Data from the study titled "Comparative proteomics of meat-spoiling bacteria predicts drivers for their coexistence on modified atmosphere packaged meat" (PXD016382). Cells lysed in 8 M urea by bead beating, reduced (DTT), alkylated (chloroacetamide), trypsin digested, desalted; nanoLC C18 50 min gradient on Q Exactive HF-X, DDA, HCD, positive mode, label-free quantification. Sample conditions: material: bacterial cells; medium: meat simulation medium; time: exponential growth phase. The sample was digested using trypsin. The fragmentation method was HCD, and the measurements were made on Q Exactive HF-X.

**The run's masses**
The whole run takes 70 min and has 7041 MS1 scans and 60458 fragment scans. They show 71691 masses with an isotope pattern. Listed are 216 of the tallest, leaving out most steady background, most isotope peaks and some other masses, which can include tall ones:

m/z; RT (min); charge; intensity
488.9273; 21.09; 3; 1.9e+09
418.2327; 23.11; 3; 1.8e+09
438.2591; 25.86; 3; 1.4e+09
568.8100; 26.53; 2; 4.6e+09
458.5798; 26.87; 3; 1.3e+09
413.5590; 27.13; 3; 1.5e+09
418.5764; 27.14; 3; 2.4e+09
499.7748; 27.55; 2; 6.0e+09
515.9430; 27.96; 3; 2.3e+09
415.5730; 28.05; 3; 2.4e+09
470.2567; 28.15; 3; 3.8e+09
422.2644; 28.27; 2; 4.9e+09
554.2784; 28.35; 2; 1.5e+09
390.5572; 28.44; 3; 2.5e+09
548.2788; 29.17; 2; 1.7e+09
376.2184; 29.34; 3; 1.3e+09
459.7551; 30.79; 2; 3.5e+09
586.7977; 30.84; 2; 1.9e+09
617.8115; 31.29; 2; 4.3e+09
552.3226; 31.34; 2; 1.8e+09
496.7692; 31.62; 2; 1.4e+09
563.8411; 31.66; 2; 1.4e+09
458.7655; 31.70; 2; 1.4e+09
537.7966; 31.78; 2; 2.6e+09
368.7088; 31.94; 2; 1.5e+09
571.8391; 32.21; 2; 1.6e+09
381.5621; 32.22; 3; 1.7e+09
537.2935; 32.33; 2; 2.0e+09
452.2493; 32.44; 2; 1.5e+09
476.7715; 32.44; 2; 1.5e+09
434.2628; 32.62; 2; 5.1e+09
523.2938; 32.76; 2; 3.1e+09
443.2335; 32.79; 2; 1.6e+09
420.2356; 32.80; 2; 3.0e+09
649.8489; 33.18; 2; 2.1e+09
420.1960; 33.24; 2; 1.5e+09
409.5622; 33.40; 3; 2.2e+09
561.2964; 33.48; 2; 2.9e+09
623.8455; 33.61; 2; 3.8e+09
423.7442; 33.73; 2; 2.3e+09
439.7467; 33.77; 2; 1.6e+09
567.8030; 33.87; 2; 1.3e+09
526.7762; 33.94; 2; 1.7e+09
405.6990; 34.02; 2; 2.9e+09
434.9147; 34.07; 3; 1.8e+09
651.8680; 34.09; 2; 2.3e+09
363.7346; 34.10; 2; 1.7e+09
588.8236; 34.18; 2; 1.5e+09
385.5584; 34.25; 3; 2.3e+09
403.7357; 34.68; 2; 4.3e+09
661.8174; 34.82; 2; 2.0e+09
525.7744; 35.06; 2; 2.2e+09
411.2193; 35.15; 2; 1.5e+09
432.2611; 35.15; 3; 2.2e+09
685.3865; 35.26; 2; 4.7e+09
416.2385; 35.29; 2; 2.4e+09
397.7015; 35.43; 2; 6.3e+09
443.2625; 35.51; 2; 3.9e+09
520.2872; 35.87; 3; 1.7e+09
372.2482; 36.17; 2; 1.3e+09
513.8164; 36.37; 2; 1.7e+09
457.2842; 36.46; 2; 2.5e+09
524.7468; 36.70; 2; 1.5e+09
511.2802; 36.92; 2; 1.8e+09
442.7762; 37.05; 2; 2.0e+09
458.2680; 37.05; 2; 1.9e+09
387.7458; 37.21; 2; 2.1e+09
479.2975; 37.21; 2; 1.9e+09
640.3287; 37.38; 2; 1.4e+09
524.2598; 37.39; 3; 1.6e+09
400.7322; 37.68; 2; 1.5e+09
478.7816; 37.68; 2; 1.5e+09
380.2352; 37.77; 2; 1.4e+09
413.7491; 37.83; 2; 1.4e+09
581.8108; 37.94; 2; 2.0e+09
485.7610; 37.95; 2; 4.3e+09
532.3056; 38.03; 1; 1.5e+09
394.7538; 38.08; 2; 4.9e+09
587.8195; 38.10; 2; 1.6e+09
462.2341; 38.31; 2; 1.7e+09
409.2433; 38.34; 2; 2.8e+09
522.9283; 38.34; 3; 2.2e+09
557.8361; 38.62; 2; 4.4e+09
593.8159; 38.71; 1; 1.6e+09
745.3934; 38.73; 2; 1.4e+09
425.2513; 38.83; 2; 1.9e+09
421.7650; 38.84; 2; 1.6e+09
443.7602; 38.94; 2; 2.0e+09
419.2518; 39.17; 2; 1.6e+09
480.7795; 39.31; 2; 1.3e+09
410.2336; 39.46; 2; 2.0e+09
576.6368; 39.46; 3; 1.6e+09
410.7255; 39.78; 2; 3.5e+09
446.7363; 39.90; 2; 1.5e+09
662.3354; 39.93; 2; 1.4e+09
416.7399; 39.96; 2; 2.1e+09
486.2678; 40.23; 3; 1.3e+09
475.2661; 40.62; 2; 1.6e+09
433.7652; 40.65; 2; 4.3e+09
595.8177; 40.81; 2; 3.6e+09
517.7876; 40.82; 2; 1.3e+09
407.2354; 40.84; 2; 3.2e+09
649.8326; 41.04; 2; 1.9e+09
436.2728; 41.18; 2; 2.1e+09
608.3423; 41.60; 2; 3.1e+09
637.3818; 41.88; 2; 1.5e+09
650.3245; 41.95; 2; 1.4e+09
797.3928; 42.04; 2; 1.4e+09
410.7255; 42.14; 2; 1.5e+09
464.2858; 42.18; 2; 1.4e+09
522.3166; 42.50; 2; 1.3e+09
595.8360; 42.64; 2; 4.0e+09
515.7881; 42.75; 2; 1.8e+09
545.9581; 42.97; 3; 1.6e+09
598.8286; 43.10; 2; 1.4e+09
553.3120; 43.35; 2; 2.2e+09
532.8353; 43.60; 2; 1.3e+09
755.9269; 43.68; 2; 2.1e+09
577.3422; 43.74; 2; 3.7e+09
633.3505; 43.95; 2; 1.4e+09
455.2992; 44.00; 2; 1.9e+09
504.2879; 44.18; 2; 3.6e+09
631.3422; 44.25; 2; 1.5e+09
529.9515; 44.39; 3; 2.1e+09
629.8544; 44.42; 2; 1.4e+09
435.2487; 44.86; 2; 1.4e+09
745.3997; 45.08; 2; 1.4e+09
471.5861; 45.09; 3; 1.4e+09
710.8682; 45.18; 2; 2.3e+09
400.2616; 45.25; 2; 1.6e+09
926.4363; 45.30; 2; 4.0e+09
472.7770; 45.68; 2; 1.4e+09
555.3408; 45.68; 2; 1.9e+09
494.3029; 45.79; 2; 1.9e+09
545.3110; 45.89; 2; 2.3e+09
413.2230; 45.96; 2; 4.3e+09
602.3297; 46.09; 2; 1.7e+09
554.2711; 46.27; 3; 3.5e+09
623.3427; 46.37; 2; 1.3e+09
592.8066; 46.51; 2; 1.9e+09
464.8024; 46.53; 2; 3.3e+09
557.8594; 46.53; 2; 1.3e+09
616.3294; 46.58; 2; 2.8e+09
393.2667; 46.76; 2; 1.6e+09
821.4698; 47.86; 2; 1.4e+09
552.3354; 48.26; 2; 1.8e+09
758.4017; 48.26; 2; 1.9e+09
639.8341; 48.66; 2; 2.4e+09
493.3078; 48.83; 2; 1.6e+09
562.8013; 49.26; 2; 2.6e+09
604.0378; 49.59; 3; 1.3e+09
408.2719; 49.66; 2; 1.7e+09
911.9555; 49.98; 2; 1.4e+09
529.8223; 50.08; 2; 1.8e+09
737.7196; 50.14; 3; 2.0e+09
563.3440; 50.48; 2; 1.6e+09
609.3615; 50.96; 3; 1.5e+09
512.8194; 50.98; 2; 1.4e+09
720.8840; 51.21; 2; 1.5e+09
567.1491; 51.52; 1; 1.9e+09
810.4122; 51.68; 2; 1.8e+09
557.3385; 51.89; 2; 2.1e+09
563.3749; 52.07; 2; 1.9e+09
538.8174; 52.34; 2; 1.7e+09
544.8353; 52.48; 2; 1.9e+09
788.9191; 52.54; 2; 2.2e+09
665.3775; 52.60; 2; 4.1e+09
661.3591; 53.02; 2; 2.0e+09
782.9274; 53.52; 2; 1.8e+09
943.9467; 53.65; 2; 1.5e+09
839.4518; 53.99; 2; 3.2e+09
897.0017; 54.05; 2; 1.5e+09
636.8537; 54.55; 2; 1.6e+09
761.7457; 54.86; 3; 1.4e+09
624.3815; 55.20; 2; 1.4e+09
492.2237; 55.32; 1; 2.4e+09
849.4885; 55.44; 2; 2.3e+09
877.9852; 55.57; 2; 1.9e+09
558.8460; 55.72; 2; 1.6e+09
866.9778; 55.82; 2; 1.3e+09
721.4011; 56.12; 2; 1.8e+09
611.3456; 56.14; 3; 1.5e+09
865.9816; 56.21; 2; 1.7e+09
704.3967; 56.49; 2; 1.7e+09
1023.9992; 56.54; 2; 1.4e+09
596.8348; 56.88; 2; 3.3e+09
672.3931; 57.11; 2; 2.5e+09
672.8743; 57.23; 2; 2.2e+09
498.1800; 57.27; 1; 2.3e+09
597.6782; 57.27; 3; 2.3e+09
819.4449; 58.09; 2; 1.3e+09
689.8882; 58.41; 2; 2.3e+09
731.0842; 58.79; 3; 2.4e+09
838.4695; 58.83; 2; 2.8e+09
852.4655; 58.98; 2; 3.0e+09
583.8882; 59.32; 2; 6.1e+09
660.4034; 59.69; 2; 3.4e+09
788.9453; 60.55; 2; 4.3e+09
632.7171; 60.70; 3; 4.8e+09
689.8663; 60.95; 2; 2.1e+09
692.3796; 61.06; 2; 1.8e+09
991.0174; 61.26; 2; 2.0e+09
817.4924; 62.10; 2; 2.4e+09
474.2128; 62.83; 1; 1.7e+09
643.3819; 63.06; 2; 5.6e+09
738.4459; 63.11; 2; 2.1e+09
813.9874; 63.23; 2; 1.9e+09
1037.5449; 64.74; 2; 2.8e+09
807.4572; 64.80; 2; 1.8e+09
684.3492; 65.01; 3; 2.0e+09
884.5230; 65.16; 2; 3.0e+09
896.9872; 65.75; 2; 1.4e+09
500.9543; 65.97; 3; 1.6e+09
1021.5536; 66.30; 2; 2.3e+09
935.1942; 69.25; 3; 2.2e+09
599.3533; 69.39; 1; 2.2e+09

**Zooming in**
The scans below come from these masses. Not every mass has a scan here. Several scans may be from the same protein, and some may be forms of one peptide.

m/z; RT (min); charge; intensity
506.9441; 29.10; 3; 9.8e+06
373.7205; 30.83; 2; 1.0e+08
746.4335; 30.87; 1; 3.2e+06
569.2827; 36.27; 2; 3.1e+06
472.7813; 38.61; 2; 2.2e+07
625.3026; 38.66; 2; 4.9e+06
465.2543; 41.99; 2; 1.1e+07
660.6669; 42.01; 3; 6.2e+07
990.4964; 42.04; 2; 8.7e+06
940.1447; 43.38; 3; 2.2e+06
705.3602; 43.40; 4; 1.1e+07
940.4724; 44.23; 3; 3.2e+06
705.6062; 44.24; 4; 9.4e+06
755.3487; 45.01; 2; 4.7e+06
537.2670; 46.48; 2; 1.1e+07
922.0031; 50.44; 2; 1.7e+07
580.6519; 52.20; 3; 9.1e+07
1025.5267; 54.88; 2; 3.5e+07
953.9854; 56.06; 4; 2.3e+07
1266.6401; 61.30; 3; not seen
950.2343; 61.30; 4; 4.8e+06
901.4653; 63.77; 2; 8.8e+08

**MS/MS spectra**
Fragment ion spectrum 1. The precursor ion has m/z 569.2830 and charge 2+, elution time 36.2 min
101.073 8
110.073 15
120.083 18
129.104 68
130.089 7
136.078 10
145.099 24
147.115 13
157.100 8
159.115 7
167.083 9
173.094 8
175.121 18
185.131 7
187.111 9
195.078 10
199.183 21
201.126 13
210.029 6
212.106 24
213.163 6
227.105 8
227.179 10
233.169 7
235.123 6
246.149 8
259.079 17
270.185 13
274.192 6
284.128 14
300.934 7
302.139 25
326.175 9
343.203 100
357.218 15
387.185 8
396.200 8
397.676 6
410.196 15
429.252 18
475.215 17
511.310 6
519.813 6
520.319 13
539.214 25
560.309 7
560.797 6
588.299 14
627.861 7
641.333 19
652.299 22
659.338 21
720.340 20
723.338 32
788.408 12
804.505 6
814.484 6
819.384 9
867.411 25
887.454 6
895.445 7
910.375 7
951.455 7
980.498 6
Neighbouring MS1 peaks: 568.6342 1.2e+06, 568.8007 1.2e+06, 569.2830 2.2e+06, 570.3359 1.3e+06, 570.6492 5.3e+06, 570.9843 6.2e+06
Ions assigned:
y1 +R 175.121
y4 +GC(cam)M(ox) 539.214
y5 +L 652.299
y6 +A 723.338
y8 +DI 951.455
b2 +VS 187.111
b3 +D 302.139
y4-CH4SO 475.215
y5-CH4SO 588.299
y6-CH4SO 659.338
y8-CH4SO 887.454
b3-H2O 284.128
a2 159.115
Sequences that fit:
* VSDIALGC(cam)M(ox)R, probability 99%
From: Aldo/keto reductase (CNY62_04575, A0A1D2KM98)

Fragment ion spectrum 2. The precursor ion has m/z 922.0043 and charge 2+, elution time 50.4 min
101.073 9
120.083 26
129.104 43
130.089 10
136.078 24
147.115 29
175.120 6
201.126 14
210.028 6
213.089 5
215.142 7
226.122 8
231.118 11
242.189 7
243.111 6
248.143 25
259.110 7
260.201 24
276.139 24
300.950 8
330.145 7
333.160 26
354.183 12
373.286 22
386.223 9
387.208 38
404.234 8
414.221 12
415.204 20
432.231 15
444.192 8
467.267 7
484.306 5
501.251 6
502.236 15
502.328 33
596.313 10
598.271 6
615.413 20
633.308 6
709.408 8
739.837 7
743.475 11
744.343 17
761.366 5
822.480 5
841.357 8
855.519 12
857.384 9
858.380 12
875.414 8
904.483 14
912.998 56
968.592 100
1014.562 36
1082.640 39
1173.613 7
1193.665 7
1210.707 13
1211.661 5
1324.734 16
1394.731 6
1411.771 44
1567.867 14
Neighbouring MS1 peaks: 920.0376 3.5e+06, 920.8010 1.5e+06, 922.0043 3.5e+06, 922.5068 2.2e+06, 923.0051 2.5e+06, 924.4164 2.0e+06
Ions assigned:
y1 +K 147.115
y2 +L 260.201
y3 +L 373.286
y4 +E 502.328
y5 +I 615.413
y6 +Q 743.475
y8 +PQ 968.592
y9 +N 1082.640
y10 +Q 1210.707
y11 +N 1324.734
y12 +S 1411.771
y14 +GV 1567.867
b2 +QF 276.139
b3 +G 333.160
b4 +V 432.231
b6 +SN 633.308
b7 +Q 761.366
b8 +N 875.414
y1-H2O 129.104
y1-NH3 130.089
y2-H2O 242.189
y10-NH3 1193.665
b2-NH3 259.110
b4-H2O 414.221
b4-NH3 415.204
b5-H2O 501.251
b5-NH3 502.236
b7-NH3 744.343
b8-NH3 858.380
a1 101.073
a2 248.143
a4 404.234
parent-H2O++ 912.998
internal-PQ 226.122
internal-NQ 243.111
internal-SNQ 330.145
internal-PQQ 354.183
internal-SNQN 444.192
internal-PQQI 467.267
internal-PQQIE 596.313
imm F 120.083
Sequences that fit:
* QFGVSNQNPQQIELLK, probability 99%
From: Aldo/keto reductase (CNY62_04575, A0A1D2KM98)

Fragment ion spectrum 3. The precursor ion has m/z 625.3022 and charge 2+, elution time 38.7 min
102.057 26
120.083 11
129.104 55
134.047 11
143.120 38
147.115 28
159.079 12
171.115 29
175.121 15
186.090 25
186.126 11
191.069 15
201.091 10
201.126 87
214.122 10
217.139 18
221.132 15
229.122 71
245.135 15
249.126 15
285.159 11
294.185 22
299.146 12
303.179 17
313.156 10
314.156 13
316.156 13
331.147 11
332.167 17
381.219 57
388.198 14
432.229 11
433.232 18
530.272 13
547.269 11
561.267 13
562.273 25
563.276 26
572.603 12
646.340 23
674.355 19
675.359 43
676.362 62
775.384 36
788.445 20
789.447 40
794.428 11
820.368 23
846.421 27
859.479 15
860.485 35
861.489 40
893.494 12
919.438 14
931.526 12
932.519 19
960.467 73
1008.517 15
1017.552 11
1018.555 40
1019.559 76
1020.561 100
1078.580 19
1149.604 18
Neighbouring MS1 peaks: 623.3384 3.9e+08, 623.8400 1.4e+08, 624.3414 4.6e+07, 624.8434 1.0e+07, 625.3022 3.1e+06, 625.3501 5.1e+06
Ions assigned:
y1 +D 134.047
y2 +G 191.069
b4 547.269
b5 +V 646.340
b6 +E 775.384
b6++ 388.198
b7 +A 846.421
b8 +N 960.467
b9++ +V 530.272
imm E 102.057
imm F 120.083
Sequences that fit:
* REFNVEANVGD, probability 90%
From: Elongation factor G (fusA, A0A1D2JVD7)

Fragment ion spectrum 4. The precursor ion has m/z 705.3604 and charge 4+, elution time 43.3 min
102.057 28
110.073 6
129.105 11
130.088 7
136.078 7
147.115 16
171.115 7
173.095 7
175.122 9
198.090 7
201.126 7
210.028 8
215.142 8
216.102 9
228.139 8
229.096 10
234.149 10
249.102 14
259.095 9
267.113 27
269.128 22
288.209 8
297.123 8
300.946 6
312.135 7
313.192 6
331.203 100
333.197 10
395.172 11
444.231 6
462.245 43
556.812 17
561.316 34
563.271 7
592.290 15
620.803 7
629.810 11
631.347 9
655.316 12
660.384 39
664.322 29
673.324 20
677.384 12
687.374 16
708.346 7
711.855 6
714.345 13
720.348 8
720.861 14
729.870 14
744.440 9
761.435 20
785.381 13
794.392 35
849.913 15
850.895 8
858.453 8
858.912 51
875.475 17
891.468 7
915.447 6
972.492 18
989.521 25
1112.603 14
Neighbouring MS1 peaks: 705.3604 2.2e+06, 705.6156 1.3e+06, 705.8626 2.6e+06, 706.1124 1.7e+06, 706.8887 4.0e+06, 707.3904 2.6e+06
Ions assigned:
y1 +K 147.115
y2 +S 234.149
y3 +P 331.203
y4 +M 462.245
y5 +V 561.316
y6 +V 660.384
y7 +T 761.435
y8 +N 875.475
y9 +N 989.521
b2 +EH 267.113
b3 +Q 395.172
b3++ 198.090
b12++ 629.810
b13++ +S 673.324
b14++ +L 729.870
b15++ +E 794.392
b16++ +E 858.912
b17++ +I 915.447
b20+++ +NNT 720.348
y1-H2O 129.105
y1-NH3 130.088
y3-H2O 313.192
y4-H2O 444.231
y8-NH3 858.453
y9-NH3 972.492
b2-H2O 249.102
b5-H2O 563.271
b12-H2O++ 620.803
b13-H2O++ 664.322
b14-H2O++ 720.861
b15-H2O++ 785.381
b16-H2O++ 849.913
a1 102.057
internal-SL 201.126
internal-QS 216.102
internal-VQ 228.139
internal-NN 229.096
internal-EE 259.095
imm H 110.073
Sequences that fit:
* EHQSVVQHANGASLEEINNTVVMPSK, probability 99%
From: Divalent metal cation transporter MntH (mntH, A0A1D2KA37)

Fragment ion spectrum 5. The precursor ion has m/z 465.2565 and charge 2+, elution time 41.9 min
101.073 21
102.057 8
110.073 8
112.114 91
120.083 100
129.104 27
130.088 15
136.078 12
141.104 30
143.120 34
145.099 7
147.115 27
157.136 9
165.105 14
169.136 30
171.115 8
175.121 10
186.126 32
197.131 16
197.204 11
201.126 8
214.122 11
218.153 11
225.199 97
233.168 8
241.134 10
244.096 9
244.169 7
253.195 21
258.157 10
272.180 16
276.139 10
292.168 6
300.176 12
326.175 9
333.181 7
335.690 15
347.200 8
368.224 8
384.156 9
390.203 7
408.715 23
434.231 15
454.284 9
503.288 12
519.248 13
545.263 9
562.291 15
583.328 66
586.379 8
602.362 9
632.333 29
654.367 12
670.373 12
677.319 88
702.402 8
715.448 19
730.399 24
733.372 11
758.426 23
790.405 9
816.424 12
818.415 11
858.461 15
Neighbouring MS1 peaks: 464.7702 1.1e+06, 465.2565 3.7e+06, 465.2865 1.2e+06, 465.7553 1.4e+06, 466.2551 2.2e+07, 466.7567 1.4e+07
Ions assigned:
y1 +K 147.115
y3 +QD 390.203
y4 +I 503.288
b2 +VP 197.131
b3 +E 326.175
y1-H2O 129.104
y1-NH3 130.088
a2 169.136
imm Q 101.073
imm E 102.057
Sequences that fit:
* VPETIQDK, probability 70%
* VPTEIDQK, probability 10%
* other, probability 20%
The evidence is split between these peptides.
From: ATP-dependent Clp protease ATP-binding subunit ClpL (clpL, A0A1Z5AZ74, Carnobacterium maltaromaticum), if the peptide is right
Probable second peptide in the scan: IWIADDAK, 2+, precursor 466.25. Ions: y2 218.153, b2 300.176, y3 333.181, y5 519.248, y6 632.333, y7 818.415

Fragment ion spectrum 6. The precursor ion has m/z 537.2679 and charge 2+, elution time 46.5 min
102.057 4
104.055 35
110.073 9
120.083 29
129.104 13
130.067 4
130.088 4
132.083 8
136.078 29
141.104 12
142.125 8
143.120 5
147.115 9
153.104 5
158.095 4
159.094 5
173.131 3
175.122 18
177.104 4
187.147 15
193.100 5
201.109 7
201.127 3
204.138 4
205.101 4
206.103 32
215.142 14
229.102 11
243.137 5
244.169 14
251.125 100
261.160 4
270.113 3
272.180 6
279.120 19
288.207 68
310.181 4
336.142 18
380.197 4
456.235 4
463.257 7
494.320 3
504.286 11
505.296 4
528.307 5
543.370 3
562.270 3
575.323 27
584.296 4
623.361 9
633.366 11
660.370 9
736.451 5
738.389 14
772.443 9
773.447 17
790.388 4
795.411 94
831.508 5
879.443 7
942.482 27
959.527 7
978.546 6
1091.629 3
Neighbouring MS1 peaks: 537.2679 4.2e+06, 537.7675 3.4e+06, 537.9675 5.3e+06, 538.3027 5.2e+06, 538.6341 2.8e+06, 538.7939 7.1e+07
Ions assigned:
y1 +R 175.122
y2 +L 288.207
y4 +TD 504.286
y5 +A 575.323
y6 +Y 738.389
y7 +G 795.411
y8 +F 942.482
b2 +MF 279.120
b3 +G 336.142
y1-NH3 158.095
a2 251.125
internal-FG-CO 177.104
internal-FG 205.101
imm M 104.055
imm F 120.083
imm Y 136.078
Sequences that fit:
* MFGYATDLR, probability 99%
From: Elongation factor G (fusA, A0A1D2JVD7)

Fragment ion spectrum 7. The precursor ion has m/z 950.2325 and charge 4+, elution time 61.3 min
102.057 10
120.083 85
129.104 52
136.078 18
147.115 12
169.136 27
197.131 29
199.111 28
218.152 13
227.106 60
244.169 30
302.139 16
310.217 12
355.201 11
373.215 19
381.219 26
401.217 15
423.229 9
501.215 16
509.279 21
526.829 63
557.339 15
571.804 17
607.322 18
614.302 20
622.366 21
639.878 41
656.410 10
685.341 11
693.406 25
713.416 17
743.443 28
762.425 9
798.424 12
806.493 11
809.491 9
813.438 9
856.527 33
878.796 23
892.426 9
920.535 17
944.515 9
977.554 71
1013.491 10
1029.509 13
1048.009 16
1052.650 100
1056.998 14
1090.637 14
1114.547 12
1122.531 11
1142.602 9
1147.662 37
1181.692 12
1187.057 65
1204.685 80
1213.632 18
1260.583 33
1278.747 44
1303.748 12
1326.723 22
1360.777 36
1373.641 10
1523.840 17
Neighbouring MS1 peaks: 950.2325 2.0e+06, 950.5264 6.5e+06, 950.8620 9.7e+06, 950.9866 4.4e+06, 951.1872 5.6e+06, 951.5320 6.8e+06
Ions assigned:
y1 +K 147.115
y2 +P 244.169
y3 +E 373.215
y5 +AI 557.339
y6 +V 656.410
y7 +S 743.443
y8 +I 856.527
y10 +PV 1052.650
y10++ 526.829
y11 +E 1181.692
y12 +P 1278.747
y12++ 639.878
y13++ +F 713.416
b16++ 892.426
b18++ +LE 1013.491
b19++ +S 1056.998
b20++ +M 1122.531
b21++ +E 1187.057
b22++ +F 1260.583
b24++ +PE 1373.641
y1-H2O 129.104
y3-H2O 355.201
b19-H2O++ 1048.009
internal-PVI 310.217
internal-PEPV 423.229
imm E 102.057
imm F 120.083
Sequences that fit:
* N(deam)TTTGDTLC(cam)DEKHPVILESMEFPEPVISVAIEPK, probability 65%
* other, probability 35%
From: Elongation factor G (fusA, A0A1D2JVD7), if the peptide is right

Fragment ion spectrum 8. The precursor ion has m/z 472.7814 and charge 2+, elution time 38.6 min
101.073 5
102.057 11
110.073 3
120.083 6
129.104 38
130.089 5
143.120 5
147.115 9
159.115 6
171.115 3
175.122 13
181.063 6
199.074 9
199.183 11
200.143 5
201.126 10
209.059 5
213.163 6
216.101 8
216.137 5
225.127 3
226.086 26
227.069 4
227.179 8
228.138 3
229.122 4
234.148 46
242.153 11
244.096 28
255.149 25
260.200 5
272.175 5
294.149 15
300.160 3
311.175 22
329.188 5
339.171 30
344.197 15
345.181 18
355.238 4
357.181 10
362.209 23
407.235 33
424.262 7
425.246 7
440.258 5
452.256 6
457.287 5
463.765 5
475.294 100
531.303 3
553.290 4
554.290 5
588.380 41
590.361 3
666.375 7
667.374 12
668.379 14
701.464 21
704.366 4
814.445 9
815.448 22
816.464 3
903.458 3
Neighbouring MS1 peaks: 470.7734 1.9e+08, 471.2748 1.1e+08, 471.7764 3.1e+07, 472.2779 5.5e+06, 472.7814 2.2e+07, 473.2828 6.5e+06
Ions assigned:
y1 +K 147.115
y2 +S 234.148
y3 +Q 362.209
y4 +L 475.294
y5 +I 588.380
y6 +L 701.464
b2 +EN 244.096
b3 +L 357.181
y1-H2O 129.104
y1-NH3 130.089
y2-H2O 216.137
y3-H2O 344.197
y3-NH3 345.181
y4-H2O 457.287
b2-H2O 226.086
b2-NH3 227.069
b3-H2O 339.171
b4-H2O 452.256
a1 102.057
a2 216.101
a3 329.188
internal-LI-CO 199.183
internal-NL-CO 200.143
internal-LI 227.179
internal-NL 228.138
internal-LQ 242.153
internal-ILQ 355.238
imm Q 101.073
Sequences that fit:
* ENLILQSK, probability 99%
From: Aldo/keto reductase (CNY62_04575, A0A1D2KM98)

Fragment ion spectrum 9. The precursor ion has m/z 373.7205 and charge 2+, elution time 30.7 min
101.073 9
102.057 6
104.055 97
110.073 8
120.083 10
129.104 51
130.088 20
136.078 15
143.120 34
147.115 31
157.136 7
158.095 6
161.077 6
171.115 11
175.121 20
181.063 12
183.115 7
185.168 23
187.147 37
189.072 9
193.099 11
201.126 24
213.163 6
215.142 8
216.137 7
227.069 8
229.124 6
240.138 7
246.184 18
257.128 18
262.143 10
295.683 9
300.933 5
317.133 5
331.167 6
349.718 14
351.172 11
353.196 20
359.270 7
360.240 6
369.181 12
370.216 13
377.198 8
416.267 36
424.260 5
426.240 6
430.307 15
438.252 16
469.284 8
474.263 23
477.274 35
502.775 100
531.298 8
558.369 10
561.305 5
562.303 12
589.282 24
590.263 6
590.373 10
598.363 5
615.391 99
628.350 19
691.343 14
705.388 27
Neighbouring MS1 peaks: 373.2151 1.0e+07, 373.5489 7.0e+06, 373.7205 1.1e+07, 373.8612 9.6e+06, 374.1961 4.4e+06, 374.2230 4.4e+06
Ions assigned:
y1 +K 147.115
y2 +V 246.184
y3 +L 359.270
y4 +A 430.307
y5 +Q 558.369
y6 +G 615.391
b2 +MG 189.072
b3 +Q 317.133
y1-H2O 129.104
y1-NH3 130.088
y6-NH3 598.363
a2 161.077
internal-GQA 257.128
internal-GQAL 370.216
imm Q 101.073
imm M 104.055
Sequences that fit:
* MGQALVK, probability 99%
From: Elongation factor G (fusA, A0A1D2JVD7)

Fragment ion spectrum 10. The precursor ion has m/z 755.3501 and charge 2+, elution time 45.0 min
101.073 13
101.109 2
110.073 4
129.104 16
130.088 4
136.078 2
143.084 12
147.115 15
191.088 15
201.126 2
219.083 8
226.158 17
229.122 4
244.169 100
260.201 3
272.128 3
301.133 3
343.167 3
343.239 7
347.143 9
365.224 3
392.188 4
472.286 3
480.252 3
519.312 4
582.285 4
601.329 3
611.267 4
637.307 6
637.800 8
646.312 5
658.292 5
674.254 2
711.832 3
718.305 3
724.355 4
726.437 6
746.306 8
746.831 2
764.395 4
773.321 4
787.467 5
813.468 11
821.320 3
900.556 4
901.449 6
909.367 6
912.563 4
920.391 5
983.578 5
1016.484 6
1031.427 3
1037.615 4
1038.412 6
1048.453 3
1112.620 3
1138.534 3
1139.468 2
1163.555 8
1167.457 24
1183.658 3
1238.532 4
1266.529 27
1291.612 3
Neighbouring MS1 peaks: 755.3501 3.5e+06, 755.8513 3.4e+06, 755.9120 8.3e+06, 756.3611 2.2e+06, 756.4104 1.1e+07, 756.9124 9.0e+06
Ions assigned:
y1 +K 147.115
y2 +P 244.169
y3 +V 343.239
y4 +E 472.286
y5 +E 601.329
y6 +Y 764.395
y7 +H 901.449
y8 +D 1016.484
y9 +F 1163.555
y9++ 582.285
y10 +Q 1291.612
y10++ 646.312
y11++ +M 711.832
b2 +SM 219.083
b3 +Q 347.143
b6 +FDH 746.306
b7 +Y 909.367
b8 +E 1038.412
b9 +E 1167.457
b10 +V 1266.529
y1-H2O 129.104
y1-NH3 130.088
y2-H2O 226.158
y10-H2O++ 637.307
y10-NH3++ 637.800
a2 191.088
a6 718.305
a9 1139.468
a10 1238.532
parent-NH3++ 746.831
internal-EV-CO 201.126
internal-EV 229.122
internal-HY 301.133
imm Q 101.073
imm K 101.109
imm H 110.073
imm Y 136.078
Sequences that fit:
* SMQFDHYEEVPK, probability 99%
From: Elongation factor G (fusA, A0A1D2JVD7)

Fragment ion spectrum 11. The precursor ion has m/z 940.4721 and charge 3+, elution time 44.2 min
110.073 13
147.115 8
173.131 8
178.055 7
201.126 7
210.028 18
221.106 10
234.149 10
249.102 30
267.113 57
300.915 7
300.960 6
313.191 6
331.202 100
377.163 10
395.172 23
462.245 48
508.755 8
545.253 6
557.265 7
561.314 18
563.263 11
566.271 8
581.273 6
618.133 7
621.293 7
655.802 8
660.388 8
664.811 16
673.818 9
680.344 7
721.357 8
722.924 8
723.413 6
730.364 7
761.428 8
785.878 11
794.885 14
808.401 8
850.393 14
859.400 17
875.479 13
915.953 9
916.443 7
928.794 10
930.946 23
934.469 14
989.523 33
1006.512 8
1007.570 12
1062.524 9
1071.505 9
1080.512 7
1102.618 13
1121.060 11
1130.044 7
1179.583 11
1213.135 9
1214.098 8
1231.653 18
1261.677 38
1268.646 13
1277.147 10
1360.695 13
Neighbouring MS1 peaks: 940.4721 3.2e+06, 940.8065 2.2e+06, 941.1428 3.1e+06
Relative to scan 4, the neutral mass is about 0.98 Da heavier. Recurring here: scan 4's y2, y3, y4, y5, y6, y7, y8 and y9. Shifted by that mass, divided by the ion's charge: scan 4's b13++ to 673.818, b14++ to 730.364, b15++ to 794.885, b16++ to 859.400, b17++ to 915.953.
Ions assigned:
y1 +K 147.115
y2 +S 234.149
y3 +P 331.202
y4 +M 462.245
y5 +V 561.314
y6 +V 660.388
y7 +T 761.428
y8 +N 875.479
y9 +N 989.523
y10 +I 1102.618
y11 +E 1231.653
y12 +E 1360.695
y19++ 1006.512
y23++ 1213.135
y24++ +Q 1277.147
b2 +EH 267.113
b3 +Q 395.172
b5 +SV 581.273
b6 +V 680.344
b7 +Q 808.401
b9++ +HA 508.755
b10++ +N(deam) 566.271
b13++ +GAS 673.818
b14++ +L 730.364
b15++ +E 794.885
b16++ +E 859.400
b17++ +I 915.953
b20++ +NNT 1080.512
b21++ +V 1130.044
b22++ +V 1179.583
y3-H2O 313.191
y24-NH3++ 1268.646
b2-H2O 249.102
b3-H2O 377.163
b5-H2O 563.263
b10-H2O++ 557.265
b12-H2O++ 621.293
b13-H2O++ 664.811
b14-H2O++ 721.357
b15-H2O++ 785.878
b16-H2O++ 850.393
b20-H2O++ 1071.505
parent-H2O+++ 934.469
internal-SL-CO 173.131
internal-SL 201.126
imm H 110.073
Sequences that fit:
* EHQSVVQHAN(deam)GASLEEINNTVVMPSK, probability 98%
From: Divalent metal cation transporter MntH (mntH, A0A1D2KA37)

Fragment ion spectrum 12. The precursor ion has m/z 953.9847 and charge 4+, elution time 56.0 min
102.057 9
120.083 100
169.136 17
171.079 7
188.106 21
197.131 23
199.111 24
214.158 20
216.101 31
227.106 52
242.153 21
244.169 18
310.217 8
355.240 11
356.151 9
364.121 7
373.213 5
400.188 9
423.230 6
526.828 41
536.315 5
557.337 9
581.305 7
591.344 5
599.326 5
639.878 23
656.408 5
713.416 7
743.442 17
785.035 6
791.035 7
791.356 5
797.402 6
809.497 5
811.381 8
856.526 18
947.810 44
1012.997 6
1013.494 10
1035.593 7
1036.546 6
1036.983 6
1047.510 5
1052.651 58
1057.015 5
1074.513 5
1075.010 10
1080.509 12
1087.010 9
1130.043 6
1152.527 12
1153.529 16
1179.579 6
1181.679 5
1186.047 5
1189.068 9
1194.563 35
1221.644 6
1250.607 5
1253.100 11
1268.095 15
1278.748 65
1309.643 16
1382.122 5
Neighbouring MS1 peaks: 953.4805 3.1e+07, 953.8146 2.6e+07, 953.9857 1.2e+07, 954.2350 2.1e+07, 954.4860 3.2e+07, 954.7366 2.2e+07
Ions assigned:
y2 +PK 244.169
y3 +E 373.213
y5 +AI 557.337
y6 +V 656.408
y7 +S 743.442
y8 +I 856.526
y10 +PV 1052.651
y10++ 526.828
y12 +PE 1278.748
y12++ 639.878
y13++ +F 713.416
b2 +NT 216.101
b18++ 1012.997
b20++ +SM(ox) 1130.043
b21++ +E 1194.563
b22++ +F 1268.095
b4-H2O 400.188
b19-H2O++ 1047.510
b21-NH3++ 1186.047
a2 188.106
internal-PV-CO 169.136
internal-PV 197.131
internal-PE-CO 199.111
internal-PE 227.106
internal-PVI 310.217
internal-ESM(ox) 364.121
internal-PEPV 423.230
internal-PEPVI 536.315
imm E 102.057
imm F 120.083
b18++ iso1 1013.494
Sequences that fit:
* NTTTGDTLC(cam)DEKHPVILESM(ox)EFPEPVISVAIEPK, probability 90%
From: Elongation factor G (fusA, A0A1D2JVD7)

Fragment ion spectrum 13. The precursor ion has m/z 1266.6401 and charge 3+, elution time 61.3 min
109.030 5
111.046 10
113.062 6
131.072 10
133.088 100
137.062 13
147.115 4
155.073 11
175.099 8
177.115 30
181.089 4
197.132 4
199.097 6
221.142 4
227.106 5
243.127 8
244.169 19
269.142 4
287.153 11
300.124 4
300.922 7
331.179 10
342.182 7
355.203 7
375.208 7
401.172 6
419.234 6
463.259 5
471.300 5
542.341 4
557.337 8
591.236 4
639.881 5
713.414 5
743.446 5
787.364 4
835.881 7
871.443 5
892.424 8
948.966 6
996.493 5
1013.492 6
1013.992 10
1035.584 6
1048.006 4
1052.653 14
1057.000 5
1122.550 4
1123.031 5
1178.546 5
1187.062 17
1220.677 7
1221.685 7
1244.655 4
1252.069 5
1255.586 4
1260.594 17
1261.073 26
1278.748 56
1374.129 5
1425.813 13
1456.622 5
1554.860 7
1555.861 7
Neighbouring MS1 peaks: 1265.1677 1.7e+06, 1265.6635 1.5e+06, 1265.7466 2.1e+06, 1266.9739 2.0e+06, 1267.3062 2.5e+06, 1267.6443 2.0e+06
Against scan 12, the neutral mass is about 15.01 Da lighter. Shared peaks include scan 12's y2, y5, y7, y10, y12, y12++ and y13++. Shifted by that mass, divided by the ion's charge: that scan's b21++ to 1187.062, b22++ to 1260.594.
Ions assigned:
y1 +K 147.115
y2 +P 244.169
y5 +AIE 557.337
y7 +SV 743.446
y10 +PVI 1052.653
y12 +PE 1278.748
y12++ 639.881
y13 +F 1425.813
y13++ 713.414
y14 +E 1554.860
b6 591.236
b15++ 835.881
b16++ +I 892.424
b17++ +L 948.966
b18++ +E 1013.492
b19++ +S 1057.000
b21++ +ME 1187.062
b22++ +F 1260.594
y3-H2O 355.203
b3-H2O 300.124
b4-H2O 401.172
b8-H2O 787.364
b13-H2O 1456.622
b19-H2O++ 1048.006
b21-NH3++ 1178.546
b22-NH3++ 1252.069
b18++ iso1 1013.992
y14 iso1 1555.861
Sequences that fit:
* N(deam)TTTGDTLC(cam)DEKHPVILESMEFPEPVISVAIEPK, probability 85%
* other, probability 15%
From: Elongation factor G (fusA, A0A1D2JVD7)

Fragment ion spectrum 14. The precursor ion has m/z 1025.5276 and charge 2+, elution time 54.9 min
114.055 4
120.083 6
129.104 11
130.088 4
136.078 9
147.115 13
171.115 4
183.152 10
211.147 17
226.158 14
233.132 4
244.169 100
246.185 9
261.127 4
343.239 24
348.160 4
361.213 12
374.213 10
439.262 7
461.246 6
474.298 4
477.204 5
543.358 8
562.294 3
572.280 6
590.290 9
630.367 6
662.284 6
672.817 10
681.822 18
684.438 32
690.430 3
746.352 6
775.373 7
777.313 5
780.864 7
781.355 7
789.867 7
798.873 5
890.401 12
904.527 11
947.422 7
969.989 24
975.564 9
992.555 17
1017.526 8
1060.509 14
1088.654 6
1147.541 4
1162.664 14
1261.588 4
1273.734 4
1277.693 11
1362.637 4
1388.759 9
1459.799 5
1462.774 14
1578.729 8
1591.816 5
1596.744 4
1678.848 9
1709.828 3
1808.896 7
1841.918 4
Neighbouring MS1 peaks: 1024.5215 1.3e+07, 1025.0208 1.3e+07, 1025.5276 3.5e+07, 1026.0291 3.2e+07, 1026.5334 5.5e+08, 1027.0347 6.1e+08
Ions assigned:
y1 +K 147.115
y2 +V 246.185
y3 +D 361.213
y4 +I 474.298
y6 +PL 684.438
y8 +GY 904.527
y9 +A 975.564
y10 +L 1088.654
y12 +GQ 1273.734
y13 +N(deam) 1388.759
y14 +A 1459.799
y17 +DSM(ox) 1808.896
b2 +GL 171.115
b7 662.284
b8 +N(deam) 777.313
y1-H2O 129.104
y1-NH3 130.088
internal-YPL 374.213
internal-PLID 439.262
imm Y 136.078
Sequences that fit:
* GLADSM(ox)AN(deam)GQLAGYPLIDVK, probability 99%
From: Elongation factor G (fusA, A0A1D2JVD7)

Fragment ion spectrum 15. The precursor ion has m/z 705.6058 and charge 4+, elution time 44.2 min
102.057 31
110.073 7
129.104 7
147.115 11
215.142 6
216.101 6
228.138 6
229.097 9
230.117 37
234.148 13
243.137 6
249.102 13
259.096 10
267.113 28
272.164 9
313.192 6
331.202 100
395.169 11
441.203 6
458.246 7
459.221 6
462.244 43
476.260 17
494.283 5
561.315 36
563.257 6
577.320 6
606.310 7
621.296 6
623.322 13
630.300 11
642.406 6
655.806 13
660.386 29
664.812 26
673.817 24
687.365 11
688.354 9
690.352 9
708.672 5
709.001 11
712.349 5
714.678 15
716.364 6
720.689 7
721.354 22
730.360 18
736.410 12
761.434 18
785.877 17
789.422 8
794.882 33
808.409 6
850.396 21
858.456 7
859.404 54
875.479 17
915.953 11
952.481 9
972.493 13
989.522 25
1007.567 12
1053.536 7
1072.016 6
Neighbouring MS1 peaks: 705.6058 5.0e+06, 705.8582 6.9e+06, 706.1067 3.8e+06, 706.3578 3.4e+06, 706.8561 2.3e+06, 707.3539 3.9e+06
The same neutral mass as scan 11, at another charge and at about the same time. Shared peaks include that scan's y2, y3, y4, y5, y6, y7, y8 and y9.
Ions assigned:
y1 +K 147.115
y2 +S 234.148
y3 +P 331.202
y4 +M 462.244
y5 +V 561.315
y6 +V 660.386
y7 +T 761.434
y8 +N 875.479
y9 +N 989.522
b2 +EH 267.113
b3 +Q 395.169
b7 808.409
b12++ 630.300
b13++ +S 673.817
b14++ +L 730.360
b15++ +E 794.882
b16++ +E 859.404
b17++ +I 915.953
y1-H2O 129.104
y3-H2O 313.192
y8-NH3 858.456
y9-NH3 972.493
b2-H2O 249.102
b12-H2O++ 621.296
b13-H2O++ 664.812
b14-H2O++ 721.354
b15-H2O++ 785.877
b16-H2O++ 850.396
a1 102.057
internal-LE-CO 215.142
internal-QS 216.101
internal-VQ 228.138
internal-NN 229.097
internal-LE 243.137
internal-EE 259.096
internal-ASL 272.164
imm H 110.073
Sequences that fit:
* EHQSVVQHAN(deam)GASLEEINNTVVMPSK, probability 90%
From: Divalent metal cation transporter MntH (mntH, A0A1D2KA37)

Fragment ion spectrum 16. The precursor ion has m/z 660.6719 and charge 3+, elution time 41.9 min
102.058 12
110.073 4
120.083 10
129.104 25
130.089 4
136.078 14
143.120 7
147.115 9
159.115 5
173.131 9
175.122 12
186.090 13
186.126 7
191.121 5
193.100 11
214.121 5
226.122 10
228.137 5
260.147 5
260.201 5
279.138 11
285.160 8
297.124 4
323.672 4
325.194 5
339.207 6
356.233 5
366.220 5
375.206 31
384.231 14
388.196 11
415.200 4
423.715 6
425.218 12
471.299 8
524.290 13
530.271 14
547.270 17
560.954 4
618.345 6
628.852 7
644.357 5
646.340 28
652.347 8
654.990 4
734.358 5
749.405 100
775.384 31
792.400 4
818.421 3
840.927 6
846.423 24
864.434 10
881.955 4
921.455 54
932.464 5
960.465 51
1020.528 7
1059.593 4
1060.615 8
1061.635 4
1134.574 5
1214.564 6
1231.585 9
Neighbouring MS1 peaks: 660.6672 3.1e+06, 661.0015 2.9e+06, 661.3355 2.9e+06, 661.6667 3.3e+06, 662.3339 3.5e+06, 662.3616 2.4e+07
Against scan 3, this peptide measures about 730.40 Da heavier. The peaks in common include scan 3's b4, b5, b6, b6++, b7, b8 and b9++. Shifted by that mass: that scan's y1 to 864.434 (y7 here), y2 to 921.455 (y8 here).
Ions assigned:
y1 +R 175.122
y3 +SY 425.218
y4 +V 524.290
y5 +Q 652.347
y6 +P 749.405
y6++ 375.206
y7 +D 864.434
y8 +G 921.455
y9 +V 1020.528
y10 +N 1134.574
b4 547.270
b5 +V 646.340
b5++ 323.672
b6 +E 775.384
b6++ 388.196
b7 +A 846.423
b7++ 423.715
b8 +N 960.465
b9++ +V 530.271
b11 +GD 1231.585
b7-NH3++ 415.200
b11-NH3 1214.564
a5 618.345
a7 818.421
parent-NH3+++ 654.990
internal-AN 186.090
internal-NV-CO 186.126
internal-NV 214.121
internal-PQ 226.122
internal-QV 228.137
internal-ANV 285.160
internal-PQV 325.194
imm F 120.083
imm Y 136.078
Sequences that fit:
* REFNVEANVGDPQVSYR, probability 90%
From: Elongation factor G (fusA, A0A1D2JVD7)

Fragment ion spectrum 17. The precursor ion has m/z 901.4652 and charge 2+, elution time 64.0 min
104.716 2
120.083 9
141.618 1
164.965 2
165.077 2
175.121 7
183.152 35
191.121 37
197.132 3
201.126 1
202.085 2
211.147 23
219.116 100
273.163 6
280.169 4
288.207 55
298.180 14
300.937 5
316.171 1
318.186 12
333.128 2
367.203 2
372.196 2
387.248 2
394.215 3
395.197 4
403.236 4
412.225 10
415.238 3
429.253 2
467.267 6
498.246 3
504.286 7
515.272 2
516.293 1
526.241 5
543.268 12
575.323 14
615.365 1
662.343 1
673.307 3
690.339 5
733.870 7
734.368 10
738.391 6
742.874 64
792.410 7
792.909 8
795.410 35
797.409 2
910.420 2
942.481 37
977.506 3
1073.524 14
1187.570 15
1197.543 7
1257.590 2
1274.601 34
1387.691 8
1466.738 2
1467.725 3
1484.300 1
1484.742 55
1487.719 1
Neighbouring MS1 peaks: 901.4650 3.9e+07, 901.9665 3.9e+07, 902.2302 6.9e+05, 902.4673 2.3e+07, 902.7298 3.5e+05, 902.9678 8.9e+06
Compared with scan 6, the neutral mass is about 728.39 Da heavier. Shared peaks include that scan's y1, y2, y4, y5, y6, y7 and y8.
Ions assigned:
y1 +R 175.121
y2 +L 288.207
y3 +D 403.236
y4 +T 504.286
y5 +A 575.323
y6 +Y 738.391
y7 +G 795.410
y8 +F 942.481
y9 +M 1073.524
y10 +N 1187.570
y11 +S 1274.601
y12 +L 1387.691
y13 +P 1484.742
y13++ 742.874
y14++ +V 792.410
b2 +AF 219.116
b3 +V 318.186
b4 +P 415.238
y13-H2O 1466.738
y13-NH3 1467.725
y13-H2O++ 733.870
y13-NH3++ 734.368
a2 191.121
internal-PL-CO 183.152
internal-VP 197.132
internal-LS 201.126
internal-SN 202.085
internal-PL 211.147
internal-PLS-H2O 280.169
internal-PLS 298.180
internal-SNM 333.128
internal-PLSN 412.225
internal-PLSNM 543.268
internal-PLSNMF 690.339
imm F 120.083
y14++ iso1 792.909
Sequences that fit:
* AFVPLSNMFGYATDLR, probability 99%
From: Elongation factor G (fusA, A0A1D2JVD7)

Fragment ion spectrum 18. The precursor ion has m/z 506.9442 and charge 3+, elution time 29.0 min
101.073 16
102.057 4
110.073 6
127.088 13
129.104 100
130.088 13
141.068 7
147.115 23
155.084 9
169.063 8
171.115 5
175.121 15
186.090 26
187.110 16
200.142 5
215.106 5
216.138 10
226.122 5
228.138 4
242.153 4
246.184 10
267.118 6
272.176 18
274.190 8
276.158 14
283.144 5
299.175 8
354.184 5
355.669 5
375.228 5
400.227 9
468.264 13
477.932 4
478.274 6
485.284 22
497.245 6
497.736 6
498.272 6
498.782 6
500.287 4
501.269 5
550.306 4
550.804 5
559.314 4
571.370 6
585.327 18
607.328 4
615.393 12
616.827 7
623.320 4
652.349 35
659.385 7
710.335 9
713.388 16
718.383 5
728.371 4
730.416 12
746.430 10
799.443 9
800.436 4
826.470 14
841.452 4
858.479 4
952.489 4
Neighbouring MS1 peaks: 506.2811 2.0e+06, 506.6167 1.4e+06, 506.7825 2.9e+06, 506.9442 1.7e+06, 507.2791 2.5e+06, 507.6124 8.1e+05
Relative to scan 9, the neutral mass is about 772.38 Da heavier. Shared peaks include that scan's y1, y2 and y6.
Ions assigned:
y1 +K 147.115
y2 +V 246.184
y6 615.393
y7 +M 746.430
y10++ +QDK 559.314
y11++ +D 616.827
y12++ +A 652.349
y13+++ +K 477.932
b2 +SK 216.138
y1-H2O 129.104
y1-NH3 130.088
y10-H2O++ 550.306
y10-NH3++ 550.804
parent-NH3+++ 501.269
imm Q 101.073
Sequences that fit:
* SKADQDKMGQALVK, probability 99%
From: Elongation factor G (fusA, A0A1D2JVD7)

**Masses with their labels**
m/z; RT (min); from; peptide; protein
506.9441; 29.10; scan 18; SKADQDKMGQALVK; fusA
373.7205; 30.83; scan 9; MGQALVK; fusA
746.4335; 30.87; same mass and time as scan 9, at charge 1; MGQALVK; fusA
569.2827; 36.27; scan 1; VSDIALGC(cam)M(ox)R; Aldo/keto reductase (A0A1D2KM98)
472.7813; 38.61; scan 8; ENLILQSK; Aldo/keto reductase (A0A1D2KM98)
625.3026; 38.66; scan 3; REFNVEANVGD; fusA
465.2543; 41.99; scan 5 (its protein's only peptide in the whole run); VPETIQDK (uncertain); clpL, if the peptide is right (rests on one peptide)
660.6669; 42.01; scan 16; REFNVEANVGDPQVSYR; fusA
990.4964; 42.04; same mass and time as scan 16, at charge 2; REFNVEANVGDPQVSYR; fusA
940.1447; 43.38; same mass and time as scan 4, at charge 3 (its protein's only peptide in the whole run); EHQSVVQHANGASLEEINNTVVMPSK; mntH (rests on one peptide)
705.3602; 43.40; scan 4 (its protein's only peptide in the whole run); EHQSVVQHANGASLEEINNTVVMPSK; mntH (rests on one peptide)
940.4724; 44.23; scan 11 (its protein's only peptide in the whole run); EHQSVVQHAN(deam)GASLEEINNTVVMPSK; mntH (rests on one peptide)
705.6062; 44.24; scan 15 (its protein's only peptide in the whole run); EHQSVVQHAN(deam)GASLEEINNTVVMPSK; mntH (rests on one peptide)
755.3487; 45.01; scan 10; SMQFDHYEEVPK; fusA
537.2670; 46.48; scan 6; MFGYATDLR; fusA
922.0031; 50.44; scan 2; QFGVSNQNPQQIELLK; Aldo/keto reductase (A0A1D2KM98)
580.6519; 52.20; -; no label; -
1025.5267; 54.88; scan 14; GLADSM(ox)AN(deam)GQLAGYPLIDVK; fusA
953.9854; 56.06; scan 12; NTTTGDTLC(cam)DEKHPVILESM(ox)EFPEPVISVAIEPK; fusA
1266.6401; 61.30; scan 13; N(deam)TTTGDTLC(cam)DEKHPVILESMEFPEPVISVAIEPK; fusA
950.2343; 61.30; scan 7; N(deam)TTTGDTLC(cam)DEKHPVILESMEFPEPVISVAIEPK (uncertain); fusA, if the peptide is right
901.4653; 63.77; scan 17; AFVPLSNMFGYATDLR; fusA

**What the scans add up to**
- Scans 1, 2 and 8: 3 peptides of Aldo/keto reductase (CNY62_04575, A0A1D2KM98). These scans cover residues 13-22, 73-80 and 143-158 of its 304 residues.
- Scans 3, 6, 9, 10, 12, 13, 14, 16, 17 and 18: 9 peptides of Elongation factor G (fusA, A0A1D2JVD7). These scans cover residues 380-427, 465-481, 542-561, 642-657 and 667-678 of its 691 residues. Scan 7 may belong here too.